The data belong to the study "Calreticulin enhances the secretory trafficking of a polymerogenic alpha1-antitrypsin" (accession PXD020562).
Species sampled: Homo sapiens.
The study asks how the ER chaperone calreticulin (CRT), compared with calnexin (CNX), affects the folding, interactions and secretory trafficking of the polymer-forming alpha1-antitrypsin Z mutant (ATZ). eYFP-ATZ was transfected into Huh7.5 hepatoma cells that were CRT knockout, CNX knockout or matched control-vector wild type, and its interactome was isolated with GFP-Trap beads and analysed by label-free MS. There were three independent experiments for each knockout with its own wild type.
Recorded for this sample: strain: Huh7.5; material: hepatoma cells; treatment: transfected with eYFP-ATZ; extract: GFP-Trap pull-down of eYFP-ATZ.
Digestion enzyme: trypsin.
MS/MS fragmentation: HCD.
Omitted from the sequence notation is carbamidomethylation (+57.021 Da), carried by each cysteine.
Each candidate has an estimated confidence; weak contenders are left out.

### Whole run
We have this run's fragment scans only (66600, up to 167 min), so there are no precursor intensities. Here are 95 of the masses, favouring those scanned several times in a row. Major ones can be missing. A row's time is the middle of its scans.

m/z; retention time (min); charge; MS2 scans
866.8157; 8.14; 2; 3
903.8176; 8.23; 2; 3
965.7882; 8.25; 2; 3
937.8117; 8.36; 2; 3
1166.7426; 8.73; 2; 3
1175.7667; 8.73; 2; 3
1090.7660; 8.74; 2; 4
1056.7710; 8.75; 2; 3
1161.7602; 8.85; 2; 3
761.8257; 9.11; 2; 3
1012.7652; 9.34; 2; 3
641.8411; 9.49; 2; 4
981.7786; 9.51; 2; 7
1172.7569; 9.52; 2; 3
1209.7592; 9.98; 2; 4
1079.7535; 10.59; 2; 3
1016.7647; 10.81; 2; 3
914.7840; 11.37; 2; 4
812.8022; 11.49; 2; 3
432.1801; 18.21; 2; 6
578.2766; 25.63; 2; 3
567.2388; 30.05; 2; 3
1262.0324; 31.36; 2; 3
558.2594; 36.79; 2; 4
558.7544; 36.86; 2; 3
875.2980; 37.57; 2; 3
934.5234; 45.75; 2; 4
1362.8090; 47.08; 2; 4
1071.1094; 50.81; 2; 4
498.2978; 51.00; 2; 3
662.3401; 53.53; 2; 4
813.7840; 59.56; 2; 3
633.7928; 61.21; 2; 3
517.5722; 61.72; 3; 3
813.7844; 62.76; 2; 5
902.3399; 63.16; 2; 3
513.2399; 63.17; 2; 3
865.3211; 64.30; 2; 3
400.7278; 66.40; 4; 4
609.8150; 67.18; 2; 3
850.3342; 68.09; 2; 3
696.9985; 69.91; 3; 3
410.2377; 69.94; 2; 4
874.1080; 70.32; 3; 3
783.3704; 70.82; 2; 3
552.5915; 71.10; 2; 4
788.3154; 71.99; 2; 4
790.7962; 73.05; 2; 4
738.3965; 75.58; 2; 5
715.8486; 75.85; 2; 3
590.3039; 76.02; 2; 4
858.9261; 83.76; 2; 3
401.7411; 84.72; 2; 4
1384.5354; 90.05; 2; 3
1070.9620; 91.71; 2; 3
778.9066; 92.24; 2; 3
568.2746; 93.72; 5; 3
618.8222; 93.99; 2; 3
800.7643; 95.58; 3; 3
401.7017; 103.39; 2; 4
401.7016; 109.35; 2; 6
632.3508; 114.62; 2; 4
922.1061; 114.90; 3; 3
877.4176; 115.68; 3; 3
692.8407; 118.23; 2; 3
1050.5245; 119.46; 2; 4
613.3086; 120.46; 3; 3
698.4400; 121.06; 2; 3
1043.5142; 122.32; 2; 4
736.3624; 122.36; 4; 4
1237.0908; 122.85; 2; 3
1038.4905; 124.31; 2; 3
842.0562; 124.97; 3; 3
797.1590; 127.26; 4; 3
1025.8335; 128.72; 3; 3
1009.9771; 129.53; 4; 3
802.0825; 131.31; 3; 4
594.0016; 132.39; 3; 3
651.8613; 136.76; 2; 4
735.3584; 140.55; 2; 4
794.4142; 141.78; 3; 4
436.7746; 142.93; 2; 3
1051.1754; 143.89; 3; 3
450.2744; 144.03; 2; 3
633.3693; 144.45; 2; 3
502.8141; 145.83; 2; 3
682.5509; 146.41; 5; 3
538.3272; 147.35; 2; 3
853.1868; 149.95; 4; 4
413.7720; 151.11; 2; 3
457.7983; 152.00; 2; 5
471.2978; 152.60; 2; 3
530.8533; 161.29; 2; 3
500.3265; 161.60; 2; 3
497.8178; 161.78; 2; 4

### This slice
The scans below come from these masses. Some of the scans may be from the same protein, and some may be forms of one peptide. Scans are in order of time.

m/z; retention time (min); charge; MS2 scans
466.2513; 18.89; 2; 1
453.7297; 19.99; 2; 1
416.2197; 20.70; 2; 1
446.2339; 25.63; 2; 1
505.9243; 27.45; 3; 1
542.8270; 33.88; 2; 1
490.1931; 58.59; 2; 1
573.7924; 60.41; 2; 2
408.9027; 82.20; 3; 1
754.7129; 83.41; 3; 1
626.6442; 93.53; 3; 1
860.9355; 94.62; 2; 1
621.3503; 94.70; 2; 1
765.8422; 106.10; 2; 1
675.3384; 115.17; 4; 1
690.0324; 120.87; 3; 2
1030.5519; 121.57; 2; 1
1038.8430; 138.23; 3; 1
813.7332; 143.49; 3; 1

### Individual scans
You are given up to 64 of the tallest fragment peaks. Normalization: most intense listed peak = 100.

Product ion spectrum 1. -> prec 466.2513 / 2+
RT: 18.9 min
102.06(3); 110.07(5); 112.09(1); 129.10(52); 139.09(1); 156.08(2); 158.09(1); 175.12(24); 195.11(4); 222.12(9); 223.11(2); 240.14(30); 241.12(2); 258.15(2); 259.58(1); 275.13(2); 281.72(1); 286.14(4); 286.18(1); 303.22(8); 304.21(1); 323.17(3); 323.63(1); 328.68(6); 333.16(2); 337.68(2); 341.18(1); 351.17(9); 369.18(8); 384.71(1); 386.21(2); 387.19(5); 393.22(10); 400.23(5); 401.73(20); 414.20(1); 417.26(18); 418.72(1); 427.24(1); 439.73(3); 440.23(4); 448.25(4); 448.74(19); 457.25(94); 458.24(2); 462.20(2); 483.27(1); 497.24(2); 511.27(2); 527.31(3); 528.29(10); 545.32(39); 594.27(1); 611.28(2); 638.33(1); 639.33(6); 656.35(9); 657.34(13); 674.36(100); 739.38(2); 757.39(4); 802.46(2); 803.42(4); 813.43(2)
Peptide matches: {"EKEQNKR": "high, 99%"}
Peak labels:
ion	m/z
y1	175.12
y2	303.22
y3	417.26
y4	545.32
y5	674.36
y5^2+	337.68
y6	802.46
y6^2+	401.73
b2	258.15
b3	387.19
b6	757.39
y1-NH3	158.09
y3-NH3	400.23
y4-H2O	527.31
y4-NH3	528.29
y5-H2O	656.35
y5-NH3	657.34
y5-H2O^2+	328.68
y6-NH3^2+	393.22
b2-H2O	240.14
b2-NH3	241.12
b3-H2O	369.18
b4-H2O	497.24
b5-H2O	611.28
b6-H2O	739.38
a1	102.06
p-H2O^2+	457.25
internal KEQ	386.21
imm(R-NH3)	112.09

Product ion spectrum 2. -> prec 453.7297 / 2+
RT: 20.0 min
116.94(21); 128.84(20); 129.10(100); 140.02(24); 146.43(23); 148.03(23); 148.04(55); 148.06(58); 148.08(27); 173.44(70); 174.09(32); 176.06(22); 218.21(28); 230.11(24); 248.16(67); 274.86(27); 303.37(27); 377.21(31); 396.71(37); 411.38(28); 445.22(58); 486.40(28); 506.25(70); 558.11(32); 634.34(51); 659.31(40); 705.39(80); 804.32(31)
Peptide matches: {"NSAKEETK": "high, 99%"}
Peak labels:
ion	m/z
y2	248.16
y4	506.25
y5	634.34
y6	705.39
y7^2+	396.71
b6	659.31
y1-H2O	129.10
a2	174.09
p-NH3^2+	445.22

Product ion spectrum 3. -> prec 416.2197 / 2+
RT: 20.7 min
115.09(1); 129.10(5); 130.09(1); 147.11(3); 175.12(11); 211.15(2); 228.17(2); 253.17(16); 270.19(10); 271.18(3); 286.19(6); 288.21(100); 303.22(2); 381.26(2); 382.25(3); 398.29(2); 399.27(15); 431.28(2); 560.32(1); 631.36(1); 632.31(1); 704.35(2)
Peptide matches: {"EAAEAGRK": "fairly high, 90%"}
Peak labels:
ion	m/z
y1	147.11
y2	303.22
y4	431.28
y5	560.32
y6	631.36
y1-H2O	129.10
y1-NH3	130.09
y2-NH3	286.19

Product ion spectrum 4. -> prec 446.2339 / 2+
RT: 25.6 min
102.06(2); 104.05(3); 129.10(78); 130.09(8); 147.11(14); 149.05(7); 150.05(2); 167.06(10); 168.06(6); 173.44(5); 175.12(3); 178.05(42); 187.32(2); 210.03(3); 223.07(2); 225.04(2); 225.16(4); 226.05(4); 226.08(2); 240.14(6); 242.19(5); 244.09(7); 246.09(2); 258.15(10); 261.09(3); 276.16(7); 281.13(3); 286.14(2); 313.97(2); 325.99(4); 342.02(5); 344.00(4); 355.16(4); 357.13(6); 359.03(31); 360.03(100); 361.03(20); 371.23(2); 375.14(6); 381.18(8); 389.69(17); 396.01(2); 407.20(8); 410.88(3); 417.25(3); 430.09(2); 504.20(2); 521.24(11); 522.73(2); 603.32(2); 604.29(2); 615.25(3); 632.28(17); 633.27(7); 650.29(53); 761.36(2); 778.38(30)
Peptide matches: {"LKENMEK": "high, 99%"}
Peak labels:
ion	m/z
y1	147.11
y2	276.16
y3	407.20
y4	521.24
y5	650.29
y6	778.38
y6^2+	389.69
b2	242.19
b3	371.23
y1-H2O	129.10
y1-NH3	130.09
y2-H2O	258.15
y5-H2O	632.28
y6-NH3^2+	381.18
b2-NH3	225.16
internal ENM-H2O	357.13
internal ENM	375.14
imm(E)	102.06
imm(M)	104.05

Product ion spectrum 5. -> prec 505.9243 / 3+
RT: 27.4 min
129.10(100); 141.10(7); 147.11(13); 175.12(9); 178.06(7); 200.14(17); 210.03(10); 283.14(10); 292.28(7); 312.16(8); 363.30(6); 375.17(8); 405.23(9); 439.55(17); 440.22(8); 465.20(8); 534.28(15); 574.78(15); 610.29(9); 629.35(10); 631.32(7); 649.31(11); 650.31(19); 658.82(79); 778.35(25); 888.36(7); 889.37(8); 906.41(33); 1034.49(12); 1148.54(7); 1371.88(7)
Peptide matches: {"AKPANKQEDEVMR": "high, 99%"}
Peak labels:
ion	m/z
y1	175.12
y3	405.23
y4	534.28
y5	649.31
y6	778.35
y7	906.41
y8	1034.49
y9	1148.54
y9^2+	574.78
y10^2+	610.29
y11^2+	658.82
y11^3+	439.55
b2	200.14
y7-NH3	889.37
y11-NH3^2+	650.31
internal PAN	283.14

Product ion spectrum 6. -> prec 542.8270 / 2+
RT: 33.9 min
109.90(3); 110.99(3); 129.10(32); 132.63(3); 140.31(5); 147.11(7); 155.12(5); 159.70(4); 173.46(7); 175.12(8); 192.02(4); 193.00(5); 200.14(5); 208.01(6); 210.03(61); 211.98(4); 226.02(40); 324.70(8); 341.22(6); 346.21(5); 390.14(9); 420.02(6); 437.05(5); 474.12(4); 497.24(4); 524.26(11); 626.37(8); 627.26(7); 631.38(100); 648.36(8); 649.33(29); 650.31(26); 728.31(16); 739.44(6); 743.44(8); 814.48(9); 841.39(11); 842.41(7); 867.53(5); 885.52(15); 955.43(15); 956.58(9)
Peptide matches: {"KAAAAAAALQAK": "fairly high, 90%"}
Peak labels:
ion	m/z
y1	147.11
y3	346.21
y8	743.44
y9	814.48
y10	885.52
b2	200.14
b8	626.37
b9	739.44
y1-H2O	129.10

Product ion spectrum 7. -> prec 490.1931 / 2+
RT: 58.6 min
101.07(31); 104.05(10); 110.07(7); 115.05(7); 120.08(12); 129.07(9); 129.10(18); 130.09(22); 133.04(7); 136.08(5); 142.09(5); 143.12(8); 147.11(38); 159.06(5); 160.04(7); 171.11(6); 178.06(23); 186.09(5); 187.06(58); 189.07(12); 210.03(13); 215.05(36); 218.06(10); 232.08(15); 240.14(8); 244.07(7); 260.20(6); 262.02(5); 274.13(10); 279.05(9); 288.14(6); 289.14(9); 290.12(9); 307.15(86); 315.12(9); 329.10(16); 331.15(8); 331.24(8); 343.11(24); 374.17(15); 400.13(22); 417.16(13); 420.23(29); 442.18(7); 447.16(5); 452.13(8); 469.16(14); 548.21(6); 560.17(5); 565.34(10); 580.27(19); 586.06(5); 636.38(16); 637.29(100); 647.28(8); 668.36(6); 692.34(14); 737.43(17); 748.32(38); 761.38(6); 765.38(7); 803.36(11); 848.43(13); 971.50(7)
Peptide matches: {"CAQ[Ammonia-loss]GCICK": "medium, 75%"}
Peak labels:
ion	m/z
y1	147.11
y2	307.15
y3	420.23
y4	580.27
y5	637.29
y6	748.32
b2	232.08
b3	343.11
b4	400.13
b5	560.17
y1-H2O	129.10
y1-NH3	130.09
y2-H2O	289.14
y2-NH3	290.12
a1	133.04
a3	315.12
internal GC	218.06
internal CI	274.13
internal Q[Ammonia-loss]GC	329.10
internal GCI	331.15
internal Q[Ammonia-loss]GCI	442.18

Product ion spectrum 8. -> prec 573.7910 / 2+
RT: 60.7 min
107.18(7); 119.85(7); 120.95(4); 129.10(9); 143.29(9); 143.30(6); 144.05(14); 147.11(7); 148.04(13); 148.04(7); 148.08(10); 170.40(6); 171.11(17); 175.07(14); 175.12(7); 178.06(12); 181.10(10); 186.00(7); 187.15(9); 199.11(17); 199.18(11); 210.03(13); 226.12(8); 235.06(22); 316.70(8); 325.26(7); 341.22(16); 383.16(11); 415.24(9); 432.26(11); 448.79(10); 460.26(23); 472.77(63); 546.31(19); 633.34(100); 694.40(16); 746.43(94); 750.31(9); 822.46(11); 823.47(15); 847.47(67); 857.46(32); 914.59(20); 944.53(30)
Peptide matches: {"DSPTLSNSGIR": "high, 99%"}
Peak labels:
ion	m/z
y1	175.12
y4	432.26
y5	546.31
y6	633.34
y7	746.43
y8	847.47
y9	944.53
y9^2+	472.77
y4-NH3	415.24
b4-H2O	383.16
a2	175.07
internal GI	171.11
internal PT-H2O	181.10
internal PT	199.11

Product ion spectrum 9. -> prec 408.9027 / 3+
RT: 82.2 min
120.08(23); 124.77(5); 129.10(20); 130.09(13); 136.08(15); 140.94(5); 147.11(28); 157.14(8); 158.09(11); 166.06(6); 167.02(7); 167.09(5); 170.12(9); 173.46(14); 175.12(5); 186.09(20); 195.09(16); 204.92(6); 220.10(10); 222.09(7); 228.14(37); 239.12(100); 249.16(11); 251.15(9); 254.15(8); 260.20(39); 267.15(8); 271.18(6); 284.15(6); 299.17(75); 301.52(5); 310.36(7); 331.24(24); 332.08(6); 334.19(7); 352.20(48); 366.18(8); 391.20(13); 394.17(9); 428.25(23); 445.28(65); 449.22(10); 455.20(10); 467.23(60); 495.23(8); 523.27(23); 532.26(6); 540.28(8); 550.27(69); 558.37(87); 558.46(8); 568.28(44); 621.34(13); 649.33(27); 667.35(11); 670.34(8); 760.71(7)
Peptide matches: {"THIDTVINALK": "high, 99%"}
Peak labels:
ion	m/z
y1	147.11
y2	260.20
y3	331.24
y4	445.28
y5	558.37
b2	239.12
b3	352.20
b4	467.23
b5	568.28
b6	667.35
y1-H2O	129.10
y1-NH3	130.09
y4-NH3	428.25
y5-NH3^2+	271.18
b3-H2O	334.19
b4-H2O	449.22
b5-H2O	550.27
b6-H2O	649.33
a5	540.28
internal NA-CO	158.09
internal NA	186.09
internal IN	228.14
internal HI	251.15
internal INA	299.17
internal HID	366.18

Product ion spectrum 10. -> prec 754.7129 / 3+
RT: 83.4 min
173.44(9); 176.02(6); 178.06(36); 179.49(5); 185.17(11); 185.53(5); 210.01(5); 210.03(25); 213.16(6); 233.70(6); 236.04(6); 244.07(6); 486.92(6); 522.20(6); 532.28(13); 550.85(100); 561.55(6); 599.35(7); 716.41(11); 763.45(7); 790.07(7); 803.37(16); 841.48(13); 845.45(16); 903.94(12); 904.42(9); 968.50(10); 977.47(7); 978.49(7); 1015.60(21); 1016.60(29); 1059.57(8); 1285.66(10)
Peptide matches: {"IVDKPGDHDPETLEAIAENAK": "fairly high, 90%"}
Peak labels:
ion	m/z
y5	532.28
y7	716.41
y8	845.45
y10	1059.57
y12	1285.66
y17^2+	903.94
b2	213.16
b9	977.47
a2	185.17
internal PGDHD	522.20

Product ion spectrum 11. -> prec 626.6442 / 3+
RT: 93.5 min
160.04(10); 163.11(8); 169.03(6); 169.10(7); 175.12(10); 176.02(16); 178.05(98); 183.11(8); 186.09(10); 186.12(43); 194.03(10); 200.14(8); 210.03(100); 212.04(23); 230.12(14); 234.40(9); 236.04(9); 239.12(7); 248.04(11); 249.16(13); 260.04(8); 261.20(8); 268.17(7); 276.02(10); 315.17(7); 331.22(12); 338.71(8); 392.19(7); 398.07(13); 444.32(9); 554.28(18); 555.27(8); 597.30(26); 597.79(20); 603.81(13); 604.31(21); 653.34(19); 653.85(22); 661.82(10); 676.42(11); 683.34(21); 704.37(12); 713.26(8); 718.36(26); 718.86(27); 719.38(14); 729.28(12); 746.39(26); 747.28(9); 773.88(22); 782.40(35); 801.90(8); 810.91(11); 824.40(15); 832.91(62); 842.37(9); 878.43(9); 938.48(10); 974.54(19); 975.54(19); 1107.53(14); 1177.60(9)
Peptide matches: {"NVTQIEPFCLETDRR": "high, 99%"}
Peak labels:
ion	m/z
y1	175.12
y2	331.22
y9^2+	597.30
y10^2+	661.82
y11^2+	718.36
y13^2+	832.91
b3	315.17
b7	782.40
y12-NH3^2+	773.88
y13-NH3^2+	824.40
a2	186.12
y11^2+ isotope	718.86

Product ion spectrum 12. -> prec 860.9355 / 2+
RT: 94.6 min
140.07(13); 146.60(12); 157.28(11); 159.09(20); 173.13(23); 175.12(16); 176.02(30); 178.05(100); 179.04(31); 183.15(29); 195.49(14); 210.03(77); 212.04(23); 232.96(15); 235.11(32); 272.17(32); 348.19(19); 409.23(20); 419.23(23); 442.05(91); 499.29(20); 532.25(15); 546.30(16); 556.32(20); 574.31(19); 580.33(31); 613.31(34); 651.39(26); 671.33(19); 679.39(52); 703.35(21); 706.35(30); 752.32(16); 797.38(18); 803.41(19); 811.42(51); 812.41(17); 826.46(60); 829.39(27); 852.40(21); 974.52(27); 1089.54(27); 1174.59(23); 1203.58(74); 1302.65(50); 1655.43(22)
Peptide matches: {"YAIAVNDLGTEYVHR": "high, 99%"}
Peak labels:
ion	m/z
y1	175.12
y4	574.31
y5	703.35
y8	974.52
y9	1089.54
y10	1203.58
y11	1302.65
b2	235.11
b3	348.19
b4	419.23

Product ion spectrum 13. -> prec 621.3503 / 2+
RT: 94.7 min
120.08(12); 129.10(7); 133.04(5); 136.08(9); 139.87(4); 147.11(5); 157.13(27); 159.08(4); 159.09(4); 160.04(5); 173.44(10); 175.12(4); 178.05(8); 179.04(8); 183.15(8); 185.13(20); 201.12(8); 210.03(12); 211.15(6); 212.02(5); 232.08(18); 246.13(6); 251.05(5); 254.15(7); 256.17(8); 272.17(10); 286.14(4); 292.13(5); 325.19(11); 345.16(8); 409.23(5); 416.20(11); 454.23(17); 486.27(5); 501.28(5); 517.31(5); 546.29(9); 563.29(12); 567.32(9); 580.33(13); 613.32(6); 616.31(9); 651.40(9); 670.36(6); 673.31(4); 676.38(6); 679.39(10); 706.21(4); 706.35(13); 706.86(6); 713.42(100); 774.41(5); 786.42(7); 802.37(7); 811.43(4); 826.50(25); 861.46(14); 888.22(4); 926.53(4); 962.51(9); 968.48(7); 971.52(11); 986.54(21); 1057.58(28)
Peptide matches: {"ALACIPVQELK": "high, 99%"}
Peak labels:
ion	m/z
y1	147.11
y4	517.31
y6	713.42
y7	826.50
y8	986.54
y9	1057.58
b2	185.13
b3	256.17
b4	416.20
y1-H2O	129.10
a2	157.13
internal PVQ	325.19
internal LAC	345.16
internal PVQE	454.23
internal PVQEL	567.32
imm(C(cam))	133.04

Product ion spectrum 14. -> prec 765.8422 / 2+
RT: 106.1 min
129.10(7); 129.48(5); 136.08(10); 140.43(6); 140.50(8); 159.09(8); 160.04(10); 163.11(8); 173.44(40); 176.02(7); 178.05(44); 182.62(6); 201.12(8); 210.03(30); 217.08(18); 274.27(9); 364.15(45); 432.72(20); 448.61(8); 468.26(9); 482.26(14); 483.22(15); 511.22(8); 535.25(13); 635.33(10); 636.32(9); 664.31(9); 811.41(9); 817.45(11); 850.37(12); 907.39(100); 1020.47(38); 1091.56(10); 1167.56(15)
Peptide matches: {"TDFFIGGEEGMAEK": "high, 99%"}
Peak labels:
ion	m/z
y5	535.25
y6	664.31
y8	850.37
y9	907.39
y10	1020.47
y11	1167.56
b2	217.08
b3	364.15
b4	511.22
y1-H2O	129.10
a4	483.22

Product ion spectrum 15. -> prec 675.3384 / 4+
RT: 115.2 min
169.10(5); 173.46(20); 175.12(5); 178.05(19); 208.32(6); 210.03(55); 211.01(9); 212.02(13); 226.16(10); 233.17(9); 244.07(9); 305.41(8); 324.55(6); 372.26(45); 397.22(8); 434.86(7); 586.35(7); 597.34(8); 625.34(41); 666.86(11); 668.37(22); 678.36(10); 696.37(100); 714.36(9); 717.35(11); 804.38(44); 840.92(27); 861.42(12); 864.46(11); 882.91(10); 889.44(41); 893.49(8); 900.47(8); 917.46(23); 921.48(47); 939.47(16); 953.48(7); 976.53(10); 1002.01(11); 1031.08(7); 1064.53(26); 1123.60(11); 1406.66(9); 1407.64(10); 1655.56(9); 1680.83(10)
Peptide matches: {"ERIPEAPAGPPSDFGLFLSDDDPKK": "fairly high, 90%"}
Peak labels:
ion	m/z
y3	372.26
y6	717.35
y7	804.38
y8	917.46
y9	1064.53
y15	1680.83
y15^2+	840.92
y16^2+	889.44
y18^2+	953.48
y19^2+	1002.01
b5	625.34
b6	696.37
b7^2+	397.22
b8	864.46
b9	921.48
b6-H2O	678.36
b18-NH3^2+	939.47
a9	893.49
internal AP	169.10
internal PK	226.16

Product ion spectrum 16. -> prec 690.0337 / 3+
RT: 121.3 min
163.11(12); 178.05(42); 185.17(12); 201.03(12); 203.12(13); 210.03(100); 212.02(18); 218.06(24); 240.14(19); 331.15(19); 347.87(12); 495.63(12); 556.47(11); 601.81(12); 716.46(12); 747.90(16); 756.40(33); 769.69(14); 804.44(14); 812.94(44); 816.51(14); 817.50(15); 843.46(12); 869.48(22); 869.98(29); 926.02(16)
Peptide matches: {"GCLILSDELNHTSLVLGAR": "fairly high, 90%"}
Peak labels:
ion	m/z
y14^2+	756.40
y15^2+	812.94
y16^2+	869.48
b2	218.06
b3	331.15
y16^2+ isotope	869.98

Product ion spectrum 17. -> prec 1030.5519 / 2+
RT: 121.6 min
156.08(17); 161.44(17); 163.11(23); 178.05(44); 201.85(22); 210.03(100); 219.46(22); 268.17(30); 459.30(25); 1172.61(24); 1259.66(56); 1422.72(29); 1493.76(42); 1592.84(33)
Peptide matches: {"VTPAVVAYSENEEIVGLAAK": "fairly high, 90%"}
Peak labels:
ion	m/z
y5	459.30
y11	1172.61
y12	1259.66
y13	1422.72
y14	1493.76
y15	1592.84
internal PAV	268.17

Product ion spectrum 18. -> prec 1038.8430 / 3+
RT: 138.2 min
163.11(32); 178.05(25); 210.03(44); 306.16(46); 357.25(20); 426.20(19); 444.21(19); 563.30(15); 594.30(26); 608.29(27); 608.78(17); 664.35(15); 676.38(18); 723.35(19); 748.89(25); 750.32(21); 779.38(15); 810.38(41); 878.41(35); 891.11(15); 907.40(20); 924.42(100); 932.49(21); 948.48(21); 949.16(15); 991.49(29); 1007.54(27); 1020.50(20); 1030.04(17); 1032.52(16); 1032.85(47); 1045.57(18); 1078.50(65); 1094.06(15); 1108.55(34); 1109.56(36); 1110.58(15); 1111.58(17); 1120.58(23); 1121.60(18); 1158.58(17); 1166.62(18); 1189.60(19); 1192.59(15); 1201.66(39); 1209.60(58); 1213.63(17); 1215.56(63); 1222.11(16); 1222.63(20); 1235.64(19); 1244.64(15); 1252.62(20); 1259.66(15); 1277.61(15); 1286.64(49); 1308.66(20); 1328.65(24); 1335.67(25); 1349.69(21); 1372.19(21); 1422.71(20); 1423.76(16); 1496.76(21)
Peptide matches: {"EAATAVEQ[Deamidated]EKEILLEMIHSIQNSQDMR": "medium, 70%", "EAATAVEQEKEILLEMIHSIQNSQDMR as its M+1 isotope": "very low, 5%"}
The extra dalton could be deamidation or an isotope peak.
Peak labels for the leading candidate:
ion	m/z
y2	306.16
y6	750.32
y9	1078.50
y10	1215.56
y10^2+	608.29
y11	1328.65
y20^2+	1222.11
y21^2+	1286.64
b5	444.21
y17-NH3^2+	1020.50
y21-H2O^2+	1277.61
b5-H2O	426.20
p-H2O^3+	1032.85

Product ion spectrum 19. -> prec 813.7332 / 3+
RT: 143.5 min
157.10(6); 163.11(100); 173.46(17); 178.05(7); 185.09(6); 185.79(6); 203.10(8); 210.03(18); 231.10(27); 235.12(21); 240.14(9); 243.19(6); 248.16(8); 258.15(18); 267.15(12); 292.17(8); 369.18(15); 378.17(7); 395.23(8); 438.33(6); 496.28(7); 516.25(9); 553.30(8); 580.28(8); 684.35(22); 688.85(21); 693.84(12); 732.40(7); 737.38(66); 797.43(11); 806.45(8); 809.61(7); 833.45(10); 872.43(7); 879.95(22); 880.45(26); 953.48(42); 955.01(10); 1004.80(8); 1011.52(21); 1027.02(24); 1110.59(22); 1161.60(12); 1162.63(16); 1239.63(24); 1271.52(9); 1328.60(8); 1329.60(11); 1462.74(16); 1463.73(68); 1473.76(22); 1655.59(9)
Peptide matches: {"GVTEFFGLDPHEVDVLMGTFTK": "high, 99%"}
Peak labels:
ion	m/z
y2	248.16
y3	395.23
y4	496.28
y5	553.30
y6	684.35
y7	797.43
y9	1011.52
y10	1110.59
y11	1239.63
y12^2+	688.85
y13	1473.76
y13^2+	737.38
y16^2+	879.95
y17^2+	953.48
y18^2+	1027.02
b2	157.10
b3	258.15
b12	1329.60
b3-H2O	240.14
b4-H2O	369.18
b5-H2O	516.25
internal TE-CO	203.10
internal TE	231.10
internal PH	235.12
internal TEF	378.17
y16^2+ isotope	880.45

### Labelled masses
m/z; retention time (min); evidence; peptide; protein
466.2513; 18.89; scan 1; EKEQNKR; MYO18A (or a close relative)
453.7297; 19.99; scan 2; NSAKEETK; HSPA14
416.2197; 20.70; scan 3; EAAEAGRK; MYO18A
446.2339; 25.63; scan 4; LKENMEK; MYO18A
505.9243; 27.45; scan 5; AKPANKQEDEVMR; ARPC3
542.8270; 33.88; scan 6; KAAAAAAALQAK; RPL4
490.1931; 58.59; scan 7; CAQ[Ammonia-loss]GCICK (uncertain); MT2A (or a close relative), if the peptide is right
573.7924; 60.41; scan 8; DSPTLSNSGIR; ATP13A1
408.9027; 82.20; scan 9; THIDTVINALK; AP2A1
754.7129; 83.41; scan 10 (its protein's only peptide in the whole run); IVDKPGDHDPETLEAIAENAK; TRNT1 (rests on one peptide)
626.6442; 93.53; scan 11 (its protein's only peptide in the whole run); NVTQIEPFCLETDRR; TPX2 (rests on one peptide)
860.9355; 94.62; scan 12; YAIAVNDLGTEYVHR; GLS
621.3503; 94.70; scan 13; ALACIPVQELK; NGLY1
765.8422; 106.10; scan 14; TDFFIGGEEGMAEK; NUDC
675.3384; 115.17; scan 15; ERIPEAPAGPPSDFGLFLSDDDPKK; TLN1
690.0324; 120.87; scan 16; GCLILSDELNHTSLVLGAR; SPTLC3
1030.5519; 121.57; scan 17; VTPAVVAYSENEEIVGLAAK; HSPA14
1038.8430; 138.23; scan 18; EAATAVEQ[Deamidated]EKEILLEMIHSIQNSQDMR (uncertain); BAG2, if the peptide is right
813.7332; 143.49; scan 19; GVTEFFGLDPHEVDVLMGTFTK; SPTLC3

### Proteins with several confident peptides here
- Scans 1, 3 and 4: 3 peptides of Unconventional myosin-XVIIIa (MYO18A, Q92614). These scans cover residues 680-687, 1848-1854 and 1869-1875 of its 2054 residues. 1 of the peptides could also come from a close relative.
- Scans 2 and 17: 2 peptides of Heat shock 70 kDa protein 14 (HSPA14, Q0VDF9). These scans cover residues 34-53 and 450-457 of its 509 residues.
- Scans 16 and 19: 2 peptides of Serine palmitoyltransferase 3 (SPTLC3, Q9NUV7). These scans cover residues 245-263 and 350-371 of its 552 residues.